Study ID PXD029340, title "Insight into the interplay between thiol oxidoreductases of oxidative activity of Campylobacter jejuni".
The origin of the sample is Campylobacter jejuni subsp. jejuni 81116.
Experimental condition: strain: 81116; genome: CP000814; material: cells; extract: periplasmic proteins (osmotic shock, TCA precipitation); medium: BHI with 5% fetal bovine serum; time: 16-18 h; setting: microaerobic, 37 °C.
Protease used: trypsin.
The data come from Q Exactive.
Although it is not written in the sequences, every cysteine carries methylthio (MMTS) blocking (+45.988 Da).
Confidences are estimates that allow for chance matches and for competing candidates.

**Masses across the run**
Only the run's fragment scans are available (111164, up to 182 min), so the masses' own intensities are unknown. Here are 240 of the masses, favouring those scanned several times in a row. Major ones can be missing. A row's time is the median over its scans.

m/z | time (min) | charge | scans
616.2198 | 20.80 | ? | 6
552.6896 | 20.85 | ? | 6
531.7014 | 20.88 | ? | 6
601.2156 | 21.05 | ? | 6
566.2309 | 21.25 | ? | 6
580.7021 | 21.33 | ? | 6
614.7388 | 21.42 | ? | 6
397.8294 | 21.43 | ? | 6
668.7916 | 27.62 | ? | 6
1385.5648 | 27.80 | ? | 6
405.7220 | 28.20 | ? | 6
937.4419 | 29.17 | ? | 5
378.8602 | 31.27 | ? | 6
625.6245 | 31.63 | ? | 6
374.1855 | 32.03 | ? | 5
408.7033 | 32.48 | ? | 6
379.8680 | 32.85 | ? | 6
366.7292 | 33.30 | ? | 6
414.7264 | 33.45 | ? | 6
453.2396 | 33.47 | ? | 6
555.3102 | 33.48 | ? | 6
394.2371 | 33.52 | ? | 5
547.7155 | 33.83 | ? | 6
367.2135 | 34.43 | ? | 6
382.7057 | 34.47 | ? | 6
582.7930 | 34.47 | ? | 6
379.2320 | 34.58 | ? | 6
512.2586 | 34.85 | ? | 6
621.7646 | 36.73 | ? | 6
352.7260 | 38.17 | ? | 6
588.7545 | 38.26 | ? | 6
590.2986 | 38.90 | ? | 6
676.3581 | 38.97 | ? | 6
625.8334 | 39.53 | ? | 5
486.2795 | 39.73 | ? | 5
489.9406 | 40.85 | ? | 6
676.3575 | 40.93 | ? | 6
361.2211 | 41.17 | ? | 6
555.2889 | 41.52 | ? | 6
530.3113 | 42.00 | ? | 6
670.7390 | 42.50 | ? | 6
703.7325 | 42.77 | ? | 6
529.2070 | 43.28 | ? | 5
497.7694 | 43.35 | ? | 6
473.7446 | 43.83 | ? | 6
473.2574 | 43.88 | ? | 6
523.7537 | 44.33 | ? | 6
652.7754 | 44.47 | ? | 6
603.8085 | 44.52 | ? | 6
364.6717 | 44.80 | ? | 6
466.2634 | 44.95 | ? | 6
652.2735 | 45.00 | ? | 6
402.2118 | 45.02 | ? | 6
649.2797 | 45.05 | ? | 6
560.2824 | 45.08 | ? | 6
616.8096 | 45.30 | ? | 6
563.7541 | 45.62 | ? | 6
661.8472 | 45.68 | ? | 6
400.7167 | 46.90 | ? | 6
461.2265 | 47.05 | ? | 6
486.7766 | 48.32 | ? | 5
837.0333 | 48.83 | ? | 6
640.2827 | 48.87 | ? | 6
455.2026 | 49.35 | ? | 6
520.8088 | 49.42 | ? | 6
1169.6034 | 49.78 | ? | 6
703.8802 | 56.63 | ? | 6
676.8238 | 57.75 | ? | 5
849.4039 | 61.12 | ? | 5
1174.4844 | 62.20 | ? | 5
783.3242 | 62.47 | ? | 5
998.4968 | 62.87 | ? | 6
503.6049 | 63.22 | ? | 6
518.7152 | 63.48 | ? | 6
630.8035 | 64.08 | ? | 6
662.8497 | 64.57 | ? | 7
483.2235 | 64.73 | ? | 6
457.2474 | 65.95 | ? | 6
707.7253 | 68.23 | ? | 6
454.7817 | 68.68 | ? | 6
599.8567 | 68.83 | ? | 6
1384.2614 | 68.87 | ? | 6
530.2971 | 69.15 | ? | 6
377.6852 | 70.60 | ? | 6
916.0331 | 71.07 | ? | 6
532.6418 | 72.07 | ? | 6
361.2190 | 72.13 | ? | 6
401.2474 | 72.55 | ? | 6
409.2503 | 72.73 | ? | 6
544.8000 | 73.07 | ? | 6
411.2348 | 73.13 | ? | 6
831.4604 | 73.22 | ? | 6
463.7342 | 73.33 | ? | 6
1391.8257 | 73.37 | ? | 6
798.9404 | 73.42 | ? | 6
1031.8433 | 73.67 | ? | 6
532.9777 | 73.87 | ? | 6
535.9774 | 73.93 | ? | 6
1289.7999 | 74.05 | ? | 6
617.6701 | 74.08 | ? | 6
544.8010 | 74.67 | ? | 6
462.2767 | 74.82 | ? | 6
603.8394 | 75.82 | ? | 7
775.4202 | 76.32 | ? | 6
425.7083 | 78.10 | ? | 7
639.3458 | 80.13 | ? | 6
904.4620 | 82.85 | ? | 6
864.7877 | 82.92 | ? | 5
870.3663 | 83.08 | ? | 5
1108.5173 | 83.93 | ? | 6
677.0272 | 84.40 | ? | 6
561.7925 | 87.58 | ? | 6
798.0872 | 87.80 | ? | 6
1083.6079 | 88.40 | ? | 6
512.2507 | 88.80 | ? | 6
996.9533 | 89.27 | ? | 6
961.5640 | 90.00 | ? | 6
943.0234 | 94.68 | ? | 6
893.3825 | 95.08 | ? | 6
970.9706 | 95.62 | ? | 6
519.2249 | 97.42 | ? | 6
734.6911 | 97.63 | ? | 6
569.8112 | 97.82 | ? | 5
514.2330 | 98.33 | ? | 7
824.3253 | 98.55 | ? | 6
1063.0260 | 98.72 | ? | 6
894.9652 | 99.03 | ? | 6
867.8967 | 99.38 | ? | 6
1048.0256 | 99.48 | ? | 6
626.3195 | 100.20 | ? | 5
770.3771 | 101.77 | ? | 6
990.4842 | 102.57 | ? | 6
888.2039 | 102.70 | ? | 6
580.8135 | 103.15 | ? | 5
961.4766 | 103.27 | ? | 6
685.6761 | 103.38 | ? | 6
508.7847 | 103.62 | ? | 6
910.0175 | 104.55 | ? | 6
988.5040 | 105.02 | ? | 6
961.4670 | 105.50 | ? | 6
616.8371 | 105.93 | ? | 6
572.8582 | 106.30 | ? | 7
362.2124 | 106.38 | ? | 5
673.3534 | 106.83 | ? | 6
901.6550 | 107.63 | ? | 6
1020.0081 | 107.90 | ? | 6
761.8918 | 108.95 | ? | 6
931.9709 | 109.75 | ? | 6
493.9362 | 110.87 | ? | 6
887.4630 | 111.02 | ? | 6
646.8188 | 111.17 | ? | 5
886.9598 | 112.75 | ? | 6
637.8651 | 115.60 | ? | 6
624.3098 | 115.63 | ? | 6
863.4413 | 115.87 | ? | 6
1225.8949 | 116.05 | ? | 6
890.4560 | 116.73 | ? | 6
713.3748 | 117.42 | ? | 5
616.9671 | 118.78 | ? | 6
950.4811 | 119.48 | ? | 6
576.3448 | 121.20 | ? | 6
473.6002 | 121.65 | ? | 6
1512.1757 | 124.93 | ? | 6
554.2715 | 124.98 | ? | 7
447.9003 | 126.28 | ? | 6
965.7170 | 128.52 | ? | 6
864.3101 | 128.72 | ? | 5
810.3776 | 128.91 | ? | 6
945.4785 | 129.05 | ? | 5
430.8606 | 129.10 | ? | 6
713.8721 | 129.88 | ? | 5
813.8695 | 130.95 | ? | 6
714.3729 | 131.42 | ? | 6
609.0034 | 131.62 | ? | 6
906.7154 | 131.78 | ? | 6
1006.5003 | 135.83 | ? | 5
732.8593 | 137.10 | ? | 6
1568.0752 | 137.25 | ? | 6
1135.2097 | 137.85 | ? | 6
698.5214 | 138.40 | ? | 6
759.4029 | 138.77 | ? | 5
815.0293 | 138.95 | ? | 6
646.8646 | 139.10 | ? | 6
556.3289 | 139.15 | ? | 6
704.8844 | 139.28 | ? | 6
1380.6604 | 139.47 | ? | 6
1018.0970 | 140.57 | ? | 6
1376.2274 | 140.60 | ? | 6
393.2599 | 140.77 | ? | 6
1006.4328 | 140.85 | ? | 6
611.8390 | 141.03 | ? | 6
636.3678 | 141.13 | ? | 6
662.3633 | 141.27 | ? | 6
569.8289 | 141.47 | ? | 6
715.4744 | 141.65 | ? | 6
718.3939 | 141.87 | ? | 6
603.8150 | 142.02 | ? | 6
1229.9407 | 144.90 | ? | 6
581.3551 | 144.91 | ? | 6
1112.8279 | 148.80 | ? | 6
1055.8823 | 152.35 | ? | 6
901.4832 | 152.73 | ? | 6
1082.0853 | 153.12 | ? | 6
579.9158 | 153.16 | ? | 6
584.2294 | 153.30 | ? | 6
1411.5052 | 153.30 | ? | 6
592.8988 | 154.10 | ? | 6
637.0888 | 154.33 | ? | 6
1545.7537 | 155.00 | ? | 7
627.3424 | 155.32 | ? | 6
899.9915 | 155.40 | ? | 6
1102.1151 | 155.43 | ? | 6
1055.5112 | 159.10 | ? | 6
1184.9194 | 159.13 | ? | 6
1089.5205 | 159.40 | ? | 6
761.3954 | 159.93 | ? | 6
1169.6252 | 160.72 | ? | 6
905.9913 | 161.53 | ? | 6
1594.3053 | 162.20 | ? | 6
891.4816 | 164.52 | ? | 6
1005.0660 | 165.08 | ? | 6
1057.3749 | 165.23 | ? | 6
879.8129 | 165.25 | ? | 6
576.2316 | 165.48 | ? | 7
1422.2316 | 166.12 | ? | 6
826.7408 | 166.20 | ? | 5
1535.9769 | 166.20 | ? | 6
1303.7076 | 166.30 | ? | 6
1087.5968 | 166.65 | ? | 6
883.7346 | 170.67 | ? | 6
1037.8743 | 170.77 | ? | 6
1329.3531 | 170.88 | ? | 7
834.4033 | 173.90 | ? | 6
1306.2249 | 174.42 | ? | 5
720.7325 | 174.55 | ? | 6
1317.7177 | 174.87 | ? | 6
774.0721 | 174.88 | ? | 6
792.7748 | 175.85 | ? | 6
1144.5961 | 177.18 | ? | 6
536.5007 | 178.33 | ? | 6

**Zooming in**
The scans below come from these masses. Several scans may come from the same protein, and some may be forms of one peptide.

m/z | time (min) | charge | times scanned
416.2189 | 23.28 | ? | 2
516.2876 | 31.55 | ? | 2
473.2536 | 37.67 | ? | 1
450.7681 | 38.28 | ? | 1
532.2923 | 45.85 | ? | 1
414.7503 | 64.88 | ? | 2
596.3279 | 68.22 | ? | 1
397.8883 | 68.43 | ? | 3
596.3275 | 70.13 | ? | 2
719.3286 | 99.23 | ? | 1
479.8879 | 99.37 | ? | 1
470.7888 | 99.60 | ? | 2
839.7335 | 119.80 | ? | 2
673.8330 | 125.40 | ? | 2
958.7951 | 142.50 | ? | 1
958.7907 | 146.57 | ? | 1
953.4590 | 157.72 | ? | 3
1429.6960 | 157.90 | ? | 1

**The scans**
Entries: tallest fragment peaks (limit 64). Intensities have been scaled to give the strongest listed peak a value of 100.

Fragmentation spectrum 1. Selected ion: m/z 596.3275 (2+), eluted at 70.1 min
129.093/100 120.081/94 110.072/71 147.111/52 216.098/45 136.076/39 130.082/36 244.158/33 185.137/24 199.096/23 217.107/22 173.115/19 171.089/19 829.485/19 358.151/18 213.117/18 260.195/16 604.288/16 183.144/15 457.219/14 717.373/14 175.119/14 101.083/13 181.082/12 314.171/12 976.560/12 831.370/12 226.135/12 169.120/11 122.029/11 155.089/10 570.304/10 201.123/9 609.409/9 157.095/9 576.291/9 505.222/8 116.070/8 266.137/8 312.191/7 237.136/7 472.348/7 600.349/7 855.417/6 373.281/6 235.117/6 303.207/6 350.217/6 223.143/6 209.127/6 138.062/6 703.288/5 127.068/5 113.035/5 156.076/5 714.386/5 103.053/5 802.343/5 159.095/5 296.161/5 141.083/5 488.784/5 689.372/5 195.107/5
Best hit: TNFGYHVILK
Match confidence: 99%
Other candidates: none
Source protein: Putative peptidyl-prolyl cis-trans isomerase Cbf2 (cbf2, Q0PAS1)
Peak assignments: 110.072 imm(H); 120.081 imm(F); 136.076 imm(Y); 147.111 y1; 216.098 b2; 260.195 y2; 350.217 internal-HVI; 358.151 internal-GYH; 373.281 y3; 457.219 internal-GYHV; 472.348 y4; 488.784 y8²⁺; 505.222 internal-FGYH; 609.409 y5; 703.288 b6-NH3; 802.343 b7-NH3; 829.485 y7; 976.560 y8

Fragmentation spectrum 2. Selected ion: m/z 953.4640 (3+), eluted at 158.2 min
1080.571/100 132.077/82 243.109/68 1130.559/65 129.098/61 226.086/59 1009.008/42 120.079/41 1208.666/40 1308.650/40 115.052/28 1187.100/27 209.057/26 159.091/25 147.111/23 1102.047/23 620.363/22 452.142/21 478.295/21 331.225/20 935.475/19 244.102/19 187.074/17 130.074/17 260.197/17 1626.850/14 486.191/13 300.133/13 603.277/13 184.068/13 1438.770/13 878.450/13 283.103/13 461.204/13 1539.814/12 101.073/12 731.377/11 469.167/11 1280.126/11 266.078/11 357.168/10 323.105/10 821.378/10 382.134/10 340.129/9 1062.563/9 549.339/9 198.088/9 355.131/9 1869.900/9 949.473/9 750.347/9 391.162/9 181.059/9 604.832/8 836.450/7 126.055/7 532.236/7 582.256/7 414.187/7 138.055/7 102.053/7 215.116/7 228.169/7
Best hit: NQGGELGWFDQSTMVKPFTDAAFALK
Match confidence: 99%
Other candidates: none
Source protein: Putative peptidyl-prolyl cis-trans isomerase Cbf2 (cbf2, Q0PAS1)
Peak assignments: 115.052 internal-GG; 120.079 imm(F); 147.111 y1; 159.091 imm(W); 215.116 a2; 226.086 b2-NH3; 228.169 internal-VK; 243.109 b2; 260.197 y2; 283.103 b3-NH3; 300.133 b3; 340.129 b4-NH3; 391.162 internal-FDQ; 461.204 internal-PFTD; 469.167 b5-NH3; 478.295 y4; 486.191 b5; 532.236 internal-PFTDA; 549.339 y5; 582.256 b6-NH3; 603.277 internal-PFTDAA; 604.832 y11²⁺; 836.450 y8; 935.475 y17²⁺; 1009.008 y18²⁺; 1062.563 y10-H2O; 1080.571 y10; 1102.047 y19²⁺; 1130.559 y20²⁺; 1187.100 y21²⁺; 1208.666 y11; 1280.126 y23²⁺; 1308.650 y24²⁺; 1438.770 y13; 1539.814 y14; 1626.850 y15

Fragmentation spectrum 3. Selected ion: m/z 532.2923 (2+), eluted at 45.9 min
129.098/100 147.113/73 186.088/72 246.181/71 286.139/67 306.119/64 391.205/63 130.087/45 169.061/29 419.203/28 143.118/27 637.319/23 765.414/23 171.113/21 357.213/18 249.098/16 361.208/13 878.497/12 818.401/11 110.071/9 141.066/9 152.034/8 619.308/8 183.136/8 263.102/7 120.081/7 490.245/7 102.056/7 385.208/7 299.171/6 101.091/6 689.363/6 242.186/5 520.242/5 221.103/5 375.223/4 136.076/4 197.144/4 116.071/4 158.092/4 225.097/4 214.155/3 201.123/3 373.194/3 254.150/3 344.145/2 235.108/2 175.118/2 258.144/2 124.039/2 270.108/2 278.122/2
Best hit: GQIKFDEVK
Match confidence: 99%
Other candidates: none
Source protein: Putative peptidyl-prolyl cis-trans isomerase Cbf2 (cbf2, Q0PAS1)
Peak assignments: 102.056 imm(E); 120.081 imm(F); 130.087 y1-NH3; 147.113 y1; 158.092 a2; 169.061 b2-NH3; 186.088 b2; 235.108 internal-FD-CO; 242.186 internal-IK; 246.181 y2; 263.102 internal-FD; 299.171 b3; 344.145 internal-DEV; 357.213 y3-H2O; 375.223 y3; 490.245 y4; 520.242 internal-KFDE; 619.308 y5-H2O; 637.319 y5; 689.363 b6; 765.414 y6; 818.401 b7; 878.497 y7

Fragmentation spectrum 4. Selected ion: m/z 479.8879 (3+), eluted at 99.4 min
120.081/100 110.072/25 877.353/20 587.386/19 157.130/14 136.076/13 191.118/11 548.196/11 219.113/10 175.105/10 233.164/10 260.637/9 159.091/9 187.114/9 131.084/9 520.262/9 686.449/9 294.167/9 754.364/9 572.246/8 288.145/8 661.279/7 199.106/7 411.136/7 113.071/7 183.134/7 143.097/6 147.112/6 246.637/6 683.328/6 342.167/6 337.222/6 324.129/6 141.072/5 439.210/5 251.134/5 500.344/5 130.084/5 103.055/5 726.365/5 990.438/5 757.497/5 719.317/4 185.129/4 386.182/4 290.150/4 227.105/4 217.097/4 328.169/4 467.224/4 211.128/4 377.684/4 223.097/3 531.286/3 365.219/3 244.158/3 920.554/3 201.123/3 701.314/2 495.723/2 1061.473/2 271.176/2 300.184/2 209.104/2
Best hit: GTFAALSELHCDK
Match confidence: 99%
Other candidates: none
Source protein: Hemoglobin subunit beta (HBB, P02070, Bos taurus) (or a close relative), a common contaminant
Peak assignments: 110.072 imm(H); 120.081 imm(F); 147.112 y1; 290.150 internal-FAA; 411.136 y3; 467.224 internal-SELH; 495.723 y8²⁺; 548.196 y4; 661.279 y5; 877.353 y7; 990.438 y8; 1061.473 y9
Likely interfering peptide: RHPEYAVSVLLR (3+, m/z 480.61): 294.167 b2; 520.262 b4; 587.386 y5; 683.328 b5; 754.364 b6; 757.497 y7; 920.554 y8

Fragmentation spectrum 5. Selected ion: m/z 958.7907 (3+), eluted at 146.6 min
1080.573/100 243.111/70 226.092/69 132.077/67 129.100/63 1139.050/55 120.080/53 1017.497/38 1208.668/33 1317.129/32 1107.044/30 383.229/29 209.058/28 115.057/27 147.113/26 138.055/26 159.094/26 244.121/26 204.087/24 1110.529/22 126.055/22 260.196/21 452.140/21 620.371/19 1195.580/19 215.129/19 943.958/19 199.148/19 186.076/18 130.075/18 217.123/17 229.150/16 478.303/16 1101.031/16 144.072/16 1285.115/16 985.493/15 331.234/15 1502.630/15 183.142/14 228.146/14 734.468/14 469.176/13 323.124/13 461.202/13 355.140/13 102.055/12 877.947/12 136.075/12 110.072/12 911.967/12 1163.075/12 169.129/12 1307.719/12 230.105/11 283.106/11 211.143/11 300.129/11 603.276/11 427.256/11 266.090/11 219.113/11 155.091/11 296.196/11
Compared with scan 2, this peptide measures about 15.98 Da heavier. Recurring here: that scan's b2, b3, y1, y2, y4, y10 and y11.
Best hit: NQGGELGWFDQSTM(ox)VKPFTDAAFALK
Match confidence: 90%
Other candidates: none
Source protein: Putative peptidyl-prolyl cis-trans isomerase Cbf2 (cbf2, Q0PAS1)
Peak assignments: 102.055 imm(E); 120.080 imm(F); 147.113 y1; 159.094 imm(W); 243.111 b2; 260.196 y2; 283.106 b3-NH3; 300.129 b3; 331.234 y3; 461.202 internal-PFTD; 469.176 b5-NH3; 478.303 y4; 603.276 internal-PFTDAA; 620.371 y6; 1080.573 y10; 1101.031 y19-H2O²⁺; 1208.668 y11; 1307.719 y12

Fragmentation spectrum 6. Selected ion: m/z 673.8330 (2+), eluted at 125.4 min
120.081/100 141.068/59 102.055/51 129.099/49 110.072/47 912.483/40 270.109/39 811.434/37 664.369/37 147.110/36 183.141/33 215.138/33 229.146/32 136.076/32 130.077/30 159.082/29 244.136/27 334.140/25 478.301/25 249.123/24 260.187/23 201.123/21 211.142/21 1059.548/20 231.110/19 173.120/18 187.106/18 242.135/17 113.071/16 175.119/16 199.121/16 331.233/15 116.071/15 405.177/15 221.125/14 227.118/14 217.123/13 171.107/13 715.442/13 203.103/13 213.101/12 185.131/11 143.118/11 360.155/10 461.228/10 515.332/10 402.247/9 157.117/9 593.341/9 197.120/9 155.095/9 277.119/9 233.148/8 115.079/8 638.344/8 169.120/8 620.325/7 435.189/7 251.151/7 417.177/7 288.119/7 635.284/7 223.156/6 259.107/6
Best hit: GTEFTFGEFALK
Match confidence: 99%
Other candidates: none
Source protein: Large ribosomal subunit protein uL16 (rplP, A8FP14)
Peak assignments: 102.055 imm(E); 120.081 imm(F); 141.068 b2-H2O; 147.110 y1; 270.109 b3-H2O; 288.119 b3; 331.233 y3; 334.140 internal-FGE; 405.177 internal-GEFA; 417.177 b4-H2O; 435.189 b4; 478.301 y4; 664.369 y6; 811.434 y7; 912.483 y8; 1059.548 y9

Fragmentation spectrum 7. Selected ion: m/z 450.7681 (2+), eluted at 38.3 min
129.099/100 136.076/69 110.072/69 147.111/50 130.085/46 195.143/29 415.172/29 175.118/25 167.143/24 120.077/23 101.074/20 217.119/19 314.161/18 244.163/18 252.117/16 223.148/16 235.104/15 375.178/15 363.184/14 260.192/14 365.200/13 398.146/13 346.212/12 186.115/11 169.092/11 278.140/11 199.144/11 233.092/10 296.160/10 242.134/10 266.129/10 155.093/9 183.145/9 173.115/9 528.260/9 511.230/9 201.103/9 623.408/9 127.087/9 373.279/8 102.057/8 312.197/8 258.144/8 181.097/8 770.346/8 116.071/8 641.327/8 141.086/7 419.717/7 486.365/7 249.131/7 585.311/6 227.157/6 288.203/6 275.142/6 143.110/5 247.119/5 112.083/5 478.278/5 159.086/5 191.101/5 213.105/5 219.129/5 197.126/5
Best hit: YNHILLK
Match confidence: 65%
Other candidates: none
Source protein: Peptide deformylase (def, Q9PIT8), if the peptide is right
Peak assignments: 110.072 imm(H); 130.085 y1-NH3; 136.076 imm(Y); 147.111 y1; 373.279 y3; 398.146 b3-NH3; 415.172 b3; 478.278 internal-NHIL; 486.365 y4; 511.230 b4-NH3; 528.260 b4

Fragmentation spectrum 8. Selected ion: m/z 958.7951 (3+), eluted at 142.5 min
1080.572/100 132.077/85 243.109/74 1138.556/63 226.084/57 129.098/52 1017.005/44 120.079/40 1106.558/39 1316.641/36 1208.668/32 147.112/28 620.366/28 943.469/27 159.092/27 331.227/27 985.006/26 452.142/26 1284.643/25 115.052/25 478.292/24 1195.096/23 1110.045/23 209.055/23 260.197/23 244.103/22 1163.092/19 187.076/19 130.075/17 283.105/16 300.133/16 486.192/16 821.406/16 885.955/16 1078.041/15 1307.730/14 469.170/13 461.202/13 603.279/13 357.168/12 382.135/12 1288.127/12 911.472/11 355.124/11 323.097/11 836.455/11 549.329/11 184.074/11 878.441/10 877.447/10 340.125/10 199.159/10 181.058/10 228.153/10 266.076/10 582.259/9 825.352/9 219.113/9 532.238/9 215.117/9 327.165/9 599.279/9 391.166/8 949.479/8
Same precursor as scan 5, but 4 min earlier. Shared peaks include that scan's b2, b3, y1, y2, y10, y11 and y12.
Best hit: NQGGELGWFDQSTM(ox)VKPFTDAAFALK
Match confidence: 99%
Other candidates: none
Source protein: Putative peptidyl-prolyl cis-trans isomerase Cbf2 (cbf2, Q0PAS1)
Peak assignments: 120.079 imm(F); 147.112 y1; 159.092 imm(W); 215.117 a2; 219.113 internal-AF; 226.084 b2-NH3; 243.109 b2; 260.197 y2; 283.105 b3-NH3; 300.133 b3; 340.125 b4-NH3; 461.202 internal-PFTD; 469.170 b5-NH3; 486.192 b5; 532.238 internal-PFTDA; 582.259 b6-NH3; 599.279 b6; 603.279 internal-PFTDAA; 825.352 b8-NH3; 836.455 y8; 877.447 y16-NH3²⁺; 885.955 y16²⁺; 911.472 y17-CH4SO²⁺; 943.469 y17²⁺; 985.006 y18-CH4SO²⁺; 1017.005 y18²⁺; 1078.041 y19-CH4SO²⁺; 1080.572 y10; 1106.558 y20-CH4SO²⁺; 1110.045 y19²⁺; 1138.556 y20²⁺; 1163.092 y21-CH4SO²⁺; 1195.096 y21²⁺; 1208.668 y11; 1284.643 y24-CH4SO²⁺; 1288.127 y23²⁺; 1307.730 y12; 1316.641 y24²⁺

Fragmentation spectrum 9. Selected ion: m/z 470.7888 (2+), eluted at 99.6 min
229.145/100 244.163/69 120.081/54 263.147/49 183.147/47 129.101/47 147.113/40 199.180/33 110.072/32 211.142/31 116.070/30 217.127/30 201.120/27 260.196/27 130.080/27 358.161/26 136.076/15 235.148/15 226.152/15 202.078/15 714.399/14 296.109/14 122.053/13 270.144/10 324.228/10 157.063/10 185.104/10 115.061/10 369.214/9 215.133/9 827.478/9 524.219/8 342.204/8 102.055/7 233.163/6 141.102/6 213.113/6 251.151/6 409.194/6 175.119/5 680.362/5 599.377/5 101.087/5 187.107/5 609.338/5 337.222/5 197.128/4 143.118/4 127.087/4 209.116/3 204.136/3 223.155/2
Best hit: ILDLEIPK
Match confidence: 75%
Other candidates: none
Source protein: 2,3-bisphosphoglycerate-independent phosphoglycerate mutase (gpmI, A8FKM1), if the peptide is right
Peak assignments: 102.055 imm(E); 129.101 y1-H2O; 147.113 y1; 199.180 a2; 244.163 y2; 342.204 b3; 599.377 y5; 714.399 y6; 827.478 y7

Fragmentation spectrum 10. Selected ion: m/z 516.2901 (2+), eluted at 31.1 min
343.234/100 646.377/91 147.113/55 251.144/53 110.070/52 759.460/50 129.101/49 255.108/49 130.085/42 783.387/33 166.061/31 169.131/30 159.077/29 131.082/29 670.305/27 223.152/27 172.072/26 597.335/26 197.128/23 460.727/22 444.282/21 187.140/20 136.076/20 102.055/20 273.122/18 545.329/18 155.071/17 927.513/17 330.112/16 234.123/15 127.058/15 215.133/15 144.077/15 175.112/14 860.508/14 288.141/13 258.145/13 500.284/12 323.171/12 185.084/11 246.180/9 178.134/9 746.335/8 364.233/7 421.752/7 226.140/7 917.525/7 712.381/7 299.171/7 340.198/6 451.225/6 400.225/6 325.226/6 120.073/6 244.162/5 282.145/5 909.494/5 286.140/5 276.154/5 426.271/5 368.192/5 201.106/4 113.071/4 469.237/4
Best hit: NGTITTTPVK
Match confidence: 99%
Other candidates: none
Source protein: Putative peptidyl-prolyl cis-trans isomerase Cbf2 (cbf2, Q0PAS1)
Peak assignments: 129.101 y1-H2O; 130.085 y1-NH3; 131.082 internal-GT-CO; 144.077 a2; 147.113 y1; 159.077 internal-GT; 172.072 b2; 197.128 internal-PV; 246.180 y2; 255.108 b3-H2O; 273.122 b3; 325.226 y3-H2O; 343.234 y3; 368.192 b4-H2O; 421.752 y8-H2O²⁺; 426.271 y4-H2O; 444.282 y4; 469.237 b5-H2O; 545.329 y5; 646.377 y6; 759.460 y7; 860.508 y8; 917.525 y9

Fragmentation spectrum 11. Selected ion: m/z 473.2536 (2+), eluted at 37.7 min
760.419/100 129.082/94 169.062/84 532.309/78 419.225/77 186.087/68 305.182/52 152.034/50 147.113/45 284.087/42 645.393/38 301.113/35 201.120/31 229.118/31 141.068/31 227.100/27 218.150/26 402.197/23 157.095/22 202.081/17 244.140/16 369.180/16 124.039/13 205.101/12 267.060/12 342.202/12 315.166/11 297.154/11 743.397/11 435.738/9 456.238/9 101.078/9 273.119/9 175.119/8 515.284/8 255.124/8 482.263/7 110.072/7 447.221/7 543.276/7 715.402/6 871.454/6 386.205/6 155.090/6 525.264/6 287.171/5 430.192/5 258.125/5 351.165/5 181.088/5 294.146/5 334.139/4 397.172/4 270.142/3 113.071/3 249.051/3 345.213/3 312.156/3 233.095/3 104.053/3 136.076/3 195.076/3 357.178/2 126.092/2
Best hit: GQDLLNSAK
Match confidence: 99%
Other candidates: none
Source protein: Putative peptidyl-prolyl cis-trans isomerase Cbf2 (cbf2, Q0PAS1)
Peak assignments: 147.113 y1; 169.062 b2-NH3; 186.087 b2; 201.120 y2-NH3; 202.081 internal-NS; 218.150 y2; 229.118 internal-DL; 273.119 a3; 284.087 b3-NH3; 287.171 y3-H2O; 297.154 internal-LNS-H2O; 301.113 b3; 305.182 y3; 315.166 internal-LNS; 342.202 internal-DLL; 357.178 internal-QDL; 386.205 internal-LNSA; 397.172 b4-NH3; 402.197 y4-NH3; 419.225 y4; 435.738 y8-H2O²⁺; 515.284 y5-NH3; 532.309 y5; 645.393 y6; 743.397 y7-NH3; 760.419 y7; 871.454 y8-NH3

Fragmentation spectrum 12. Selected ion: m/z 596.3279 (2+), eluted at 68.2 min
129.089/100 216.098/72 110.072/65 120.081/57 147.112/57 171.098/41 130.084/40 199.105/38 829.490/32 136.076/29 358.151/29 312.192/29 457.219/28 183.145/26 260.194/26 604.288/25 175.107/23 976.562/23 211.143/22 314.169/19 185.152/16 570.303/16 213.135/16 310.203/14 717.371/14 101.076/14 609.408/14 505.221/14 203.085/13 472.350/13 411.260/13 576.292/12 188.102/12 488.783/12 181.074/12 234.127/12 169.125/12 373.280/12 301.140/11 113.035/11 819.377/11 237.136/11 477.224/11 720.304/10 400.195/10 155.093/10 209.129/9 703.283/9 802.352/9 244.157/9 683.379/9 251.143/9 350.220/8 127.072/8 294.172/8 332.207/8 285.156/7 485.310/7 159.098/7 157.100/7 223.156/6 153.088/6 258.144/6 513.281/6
The same precursor as scan 1, but 2 min earlier. Shared peaks include that scan's y1, y2, y3, y4, y5, y7, y8 and y8²⁺.
Best hit: TNFGYHVILK
Match confidence: 99%
Other candidates: none
Source protein: Putative peptidyl-prolyl cis-trans isomerase Cbf2 (cbf2, Q0PAS1)
Peak assignments: 110.072 imm(H); 120.081 imm(F); 130.084 y1-NH3; 136.076 imm(Y); 147.112 y1; 188.102 a2; 216.098 b2; 237.136 internal-HV; 260.194 y2; 350.220 internal-HVI; 358.151 internal-GYH; 373.280 y3; 400.195 internal-YHV; 457.219 internal-GYHV; 472.350 y4; 488.783 y8²⁺; 505.221 internal-FGYH; 513.281 internal-YHVI; 609.408 y5; 703.283 b6-NH3; 720.304 b6; 802.352 b7-NH3; 819.377 b7; 829.490 y7; 976.562 y8

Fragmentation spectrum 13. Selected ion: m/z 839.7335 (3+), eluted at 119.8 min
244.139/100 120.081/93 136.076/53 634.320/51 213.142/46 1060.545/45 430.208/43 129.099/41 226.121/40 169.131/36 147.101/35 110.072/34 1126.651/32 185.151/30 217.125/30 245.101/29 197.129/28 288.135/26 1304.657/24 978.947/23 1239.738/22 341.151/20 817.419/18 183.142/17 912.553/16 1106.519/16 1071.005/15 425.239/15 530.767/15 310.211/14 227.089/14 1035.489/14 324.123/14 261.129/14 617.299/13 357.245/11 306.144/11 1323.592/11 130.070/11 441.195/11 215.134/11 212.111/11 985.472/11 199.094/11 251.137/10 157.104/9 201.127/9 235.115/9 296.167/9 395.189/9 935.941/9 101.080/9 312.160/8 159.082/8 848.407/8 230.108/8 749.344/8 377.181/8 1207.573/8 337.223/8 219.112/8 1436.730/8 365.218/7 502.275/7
Best hit: GTFAALSELHCDKLHVDPENFK
Match confidence: 90%
Other candidates: none
Source protein: Hemoglobin subunit beta (HBB, P02070, Bos taurus) (or a close relative), a common contaminant
Peak assignments: 110.072 imm(H); 120.081 imm(F); 288.135 b3-H2O; 306.144 b3; 377.181 b4; 430.208 b5-H2O; 441.195 internal-VDPE; 634.320 y5; 749.344 y6; 848.407 y7; 978.947 y16²⁺; 985.472 y8; 1035.489 y17²⁺; 1071.005 y18²⁺; 1106.519 y19²⁺

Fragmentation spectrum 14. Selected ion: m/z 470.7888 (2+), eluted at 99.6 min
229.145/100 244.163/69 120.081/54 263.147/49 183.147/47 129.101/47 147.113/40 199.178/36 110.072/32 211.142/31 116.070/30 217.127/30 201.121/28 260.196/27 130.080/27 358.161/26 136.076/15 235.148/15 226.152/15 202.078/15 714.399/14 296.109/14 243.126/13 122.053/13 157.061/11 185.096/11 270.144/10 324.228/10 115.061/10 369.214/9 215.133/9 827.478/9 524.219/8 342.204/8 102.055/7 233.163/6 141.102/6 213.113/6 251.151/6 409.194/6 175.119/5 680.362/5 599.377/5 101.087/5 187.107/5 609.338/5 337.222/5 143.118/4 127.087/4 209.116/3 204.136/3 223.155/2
Best hit: ILDLEIPK
Match confidence: 75%
Other candidates: none
Source protein: 2,3-bisphosphoglycerate-independent phosphoglycerate mutase (gpmI, A8FKM1), if the peptide is right
Peak assignments: 102.055 imm(E); 129.101 y1-H2O; 147.113 y1; 199.178 a2; 244.163 y2; 342.204 b3; 599.377 y5; 714.399 y6; 827.478 y7

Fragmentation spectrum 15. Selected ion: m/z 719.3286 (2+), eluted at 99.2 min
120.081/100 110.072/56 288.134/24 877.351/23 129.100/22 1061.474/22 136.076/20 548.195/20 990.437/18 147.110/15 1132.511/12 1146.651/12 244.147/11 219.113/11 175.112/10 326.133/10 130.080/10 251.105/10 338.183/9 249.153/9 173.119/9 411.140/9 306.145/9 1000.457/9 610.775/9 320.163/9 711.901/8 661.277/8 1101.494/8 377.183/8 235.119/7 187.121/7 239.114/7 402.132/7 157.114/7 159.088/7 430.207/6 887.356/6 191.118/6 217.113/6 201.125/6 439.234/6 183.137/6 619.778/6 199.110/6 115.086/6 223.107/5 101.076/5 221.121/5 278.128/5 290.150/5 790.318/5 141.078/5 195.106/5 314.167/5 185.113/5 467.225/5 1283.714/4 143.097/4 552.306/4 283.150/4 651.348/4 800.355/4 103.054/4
The same neutral mass as scan 4, at another charge and at about the same time. Shared peaks include scan 4's y1, y3, y4, y5, y7, y8 and y9.
Best hit: GTFAALSELHCDK
Match confidence: 99%
Other candidates: none
Source protein: Hemoglobin subunit beta (HBB, P02070, Bos taurus) (or a close relative), a common contaminant
Peak assignments: 110.072 imm(H); 120.081 imm(F); 147.110 y1; 191.118 internal-FA-CO; 201.125 internal-LS; 219.113 internal-FA; 288.134 b3-H2O; 290.150 internal-FAA; 306.145 b3; 377.183 b4; 411.140 y3; 430.207 b5-H2O; 467.225 internal-SELH; 548.195 y4; 661.277 y5; 790.318 y6; 877.351 y7; 990.437 y8; 1061.474 y9; 1132.511 y10

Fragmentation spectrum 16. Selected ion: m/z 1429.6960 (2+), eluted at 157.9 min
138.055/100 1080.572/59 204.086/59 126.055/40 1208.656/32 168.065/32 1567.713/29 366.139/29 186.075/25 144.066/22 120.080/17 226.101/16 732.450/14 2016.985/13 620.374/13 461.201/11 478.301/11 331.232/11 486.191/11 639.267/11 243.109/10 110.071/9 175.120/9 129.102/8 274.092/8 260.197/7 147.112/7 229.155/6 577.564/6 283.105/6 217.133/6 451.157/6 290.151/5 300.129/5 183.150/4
Same neutral mass as scan 2, in a different charge state and at about the same time. Recurring here: that scan's b2, b3, b5, y1, y2, y4, y10 and y11.
Best hit: NQGGELGWFDQSTMVKPFTDAAFALK
Match confidence: 90%
Other candidates: none
Source protein: Putative peptidyl-prolyl cis-trans isomerase Cbf2 (cbf2, Q0PAS1)
Peak assignments: 120.080 imm(F); 129.102 y1-H2O; 147.112 y1; 243.109 b2; 260.197 y2; 283.105 b3-NH3; 290.151 internal-AAF; 300.129 b3; 331.232 y3; 461.201 internal-PFTD; 478.301 y4; 486.191 b5; 620.374 y6; 639.267 b7-NH3; 1080.572 y10; 1208.656 y11; 2016.985 y18

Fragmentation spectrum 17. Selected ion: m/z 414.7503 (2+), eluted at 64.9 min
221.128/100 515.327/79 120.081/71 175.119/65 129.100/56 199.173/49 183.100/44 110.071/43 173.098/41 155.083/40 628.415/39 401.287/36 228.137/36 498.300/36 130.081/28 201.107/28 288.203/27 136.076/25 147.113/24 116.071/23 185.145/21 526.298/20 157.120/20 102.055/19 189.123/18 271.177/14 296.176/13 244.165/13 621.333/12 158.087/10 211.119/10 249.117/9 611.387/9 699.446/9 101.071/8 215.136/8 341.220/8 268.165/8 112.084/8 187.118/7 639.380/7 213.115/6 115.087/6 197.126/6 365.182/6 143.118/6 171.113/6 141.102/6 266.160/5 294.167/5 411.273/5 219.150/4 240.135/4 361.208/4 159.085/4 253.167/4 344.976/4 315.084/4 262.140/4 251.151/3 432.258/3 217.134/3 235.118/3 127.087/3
Best hit: EALNLIR
Match confidence: 95%
Other candidates: none
Source protein: HAD-IIA family hydrolase (CNS02_01045, A0A5Z0C020)
Peak assignments: 102.055 a1; 175.119 y1; 271.177 y2-NH3; 288.203 y2; 341.220 internal-LNL; 401.287 y3; 498.300 y4-NH3; 515.327 y4; 611.387 y5-NH3; 628.415 y5; 699.446 y6

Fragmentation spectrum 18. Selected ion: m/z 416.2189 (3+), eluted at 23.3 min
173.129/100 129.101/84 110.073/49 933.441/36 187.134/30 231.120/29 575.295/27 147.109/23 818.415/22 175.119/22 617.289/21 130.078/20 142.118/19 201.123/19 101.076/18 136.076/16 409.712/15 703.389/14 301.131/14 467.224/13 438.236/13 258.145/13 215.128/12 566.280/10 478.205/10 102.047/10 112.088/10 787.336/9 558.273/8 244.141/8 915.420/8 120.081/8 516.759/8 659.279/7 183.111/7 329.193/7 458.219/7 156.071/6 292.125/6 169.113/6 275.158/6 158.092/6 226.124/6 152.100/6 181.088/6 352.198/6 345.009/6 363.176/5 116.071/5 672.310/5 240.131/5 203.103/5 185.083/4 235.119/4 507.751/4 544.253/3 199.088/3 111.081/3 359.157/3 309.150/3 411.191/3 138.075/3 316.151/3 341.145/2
Best hit: ITVDDKHYQK
Match confidence: 99%
Other candidates: none
Source protein: Alpha-S2-casein (CSN1S2, P02663, Bos taurus), a common contaminant
Peak assignments: 110.073 imm(H); 129.101 y1-H2O; 136.076 imm(Y); 258.145 y2-NH3; 316.151 internal-TVD; 352.198 y5²⁺; 359.157 internal-DDK; 409.712 y6²⁺; 438.236 y3; 458.219 y7-H2O²⁺; 467.224 y7²⁺; 507.751 y8-H2O²⁺; 516.759 y8²⁺; 544.253 internal-DKHY; 558.273 y4-NH3; 575.295 y4; 703.389 y5; 818.415 y6; 933.441 y7

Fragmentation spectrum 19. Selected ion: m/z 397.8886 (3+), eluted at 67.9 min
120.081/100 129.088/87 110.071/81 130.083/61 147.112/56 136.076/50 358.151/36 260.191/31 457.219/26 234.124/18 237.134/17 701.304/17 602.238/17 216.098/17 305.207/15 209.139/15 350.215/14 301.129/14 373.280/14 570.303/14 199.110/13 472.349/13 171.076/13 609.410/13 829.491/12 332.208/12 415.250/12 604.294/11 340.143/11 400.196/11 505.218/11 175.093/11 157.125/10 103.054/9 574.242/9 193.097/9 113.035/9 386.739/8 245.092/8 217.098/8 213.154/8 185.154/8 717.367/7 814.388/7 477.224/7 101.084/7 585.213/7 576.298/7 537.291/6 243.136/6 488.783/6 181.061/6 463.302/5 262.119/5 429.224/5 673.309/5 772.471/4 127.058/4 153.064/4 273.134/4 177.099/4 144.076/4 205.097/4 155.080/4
Same neutral mass as scan 12, at another charge and at about the same time. The peaks in common include that scan's b2, y1, y3, y4, y5, y7 and y8²⁺.
Best hit: TNFGYHVILK
Match confidence: 99%
Other candidates: none
Source protein: Putative peptidyl-prolyl cis-trans isomerase Cbf2 (cbf2, Q0PAS1)
Peak assignments: 110.071 imm(H); 120.081 imm(F); 136.076 imm(Y); 147.112 y1; 216.098 b2; 305.207 y5²⁺; 358.151 internal-GYH; 373.280 y3; 386.739 y6²⁺; 400.196 internal-YHV; 415.250 y7²⁺; 457.219 internal-GYHV; 463.302 internal-HVIL; 472.349 y4; 488.783 y8²⁺; 505.218 internal-FGYH; 537.291 y9-NH3²⁺; 609.410 y5; 772.471 y6; 829.491 y7

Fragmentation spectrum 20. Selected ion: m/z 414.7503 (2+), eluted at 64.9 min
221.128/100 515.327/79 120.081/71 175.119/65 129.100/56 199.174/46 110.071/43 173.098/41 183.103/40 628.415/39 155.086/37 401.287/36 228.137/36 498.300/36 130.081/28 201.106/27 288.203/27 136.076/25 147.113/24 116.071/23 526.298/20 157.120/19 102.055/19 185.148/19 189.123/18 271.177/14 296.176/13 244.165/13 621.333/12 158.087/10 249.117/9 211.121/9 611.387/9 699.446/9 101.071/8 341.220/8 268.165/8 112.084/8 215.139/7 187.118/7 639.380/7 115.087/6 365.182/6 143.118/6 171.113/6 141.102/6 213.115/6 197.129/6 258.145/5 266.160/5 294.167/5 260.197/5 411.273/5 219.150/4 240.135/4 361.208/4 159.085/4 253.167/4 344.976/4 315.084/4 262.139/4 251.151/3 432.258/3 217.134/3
Same precursor as scan 17 and at about the same time. Shared peaks include scan 17's y1, y2, y3, y4, y5 and y6.
Best hit: EALNLIR
Match confidence: 95%
Other candidates: none
Source protein: HAD-IIA family hydrolase (CNS02_01045, A0A5Z0C020)
Peak assignments: 102.055 a1; 175.119 y1; 271.177 y2-NH3; 288.203 y2; 341.220 internal-LNL; 401.287 y3; 498.300 y4-NH3; 515.327 y4; 611.387 y5-NH3; 628.415 y5; 699.446 y6

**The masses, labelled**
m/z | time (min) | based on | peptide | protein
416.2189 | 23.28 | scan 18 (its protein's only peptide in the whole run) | ITVDDKHYQK | CSN1S2 of Bos taurus, a contaminant (rests on one peptide)
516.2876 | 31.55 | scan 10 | NGTITTTPVK | cbf2
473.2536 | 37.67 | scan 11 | GQDLLNSAK | cbf2
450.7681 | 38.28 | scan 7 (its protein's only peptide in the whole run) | YNHILLK (uncertain) | def, if the peptide is right (rests on one peptide)
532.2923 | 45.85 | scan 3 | GQIKFDEVK | cbf2
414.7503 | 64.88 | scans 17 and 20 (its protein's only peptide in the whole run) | EALNLIR | HAD-IIA family hydrolase (A0A5Z0C020) (rests on one peptide)
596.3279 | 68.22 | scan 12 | TNFGYHVILK | cbf2
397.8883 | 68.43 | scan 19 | TNFGYHVILK | cbf2
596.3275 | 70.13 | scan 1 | TNFGYHVILK | cbf2
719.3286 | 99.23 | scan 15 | GTFAALSELHCDK | HBB of Bos taurus (or a close relative), a contaminant
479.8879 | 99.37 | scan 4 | GTFAALSELHCDK | HBB of Bos taurus (or a close relative), a contaminant
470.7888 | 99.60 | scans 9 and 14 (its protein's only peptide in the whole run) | ILDLEIPK (uncertain) | gpmI, if the peptide is right (rests on one peptide)
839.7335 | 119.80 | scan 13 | GTFAALSELHCDKLHVDPENFK | HBB of Bos taurus (or a close relative), a contaminant
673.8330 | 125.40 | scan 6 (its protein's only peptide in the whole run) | GTEFTFGEFALK | rplP (rests on one peptide)
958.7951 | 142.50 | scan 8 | NQGGELGWFDQSTM(ox)VKPFTDAAFALK | cbf2
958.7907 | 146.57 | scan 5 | NQGGELGWFDQSTM(ox)VKPFTDAAFALK | cbf2
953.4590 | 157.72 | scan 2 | NQGGELGWFDQSTMVKPFTDAAFALK | cbf2
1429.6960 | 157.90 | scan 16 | NQGGELGWFDQSTMVKPFTDAAFALK | cbf2

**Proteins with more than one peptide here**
- Scans 1, 2, 3, 5, 8, 10, 11, 12, 16 and 19: 5 peptides of Putative peptidyl-prolyl cis-trans isomerase Cbf2 (cbf2, Q0PAS1). These scans cover residues 181-226, 233-241 and 261-269 of its 273 residues.
- Scans 4, 13 and 15: 2 peptides of Hemoglobin subunit beta (HBB, P02070, Bos taurus), a common contaminant. These scans cover residues 82-103 of its 145 residues.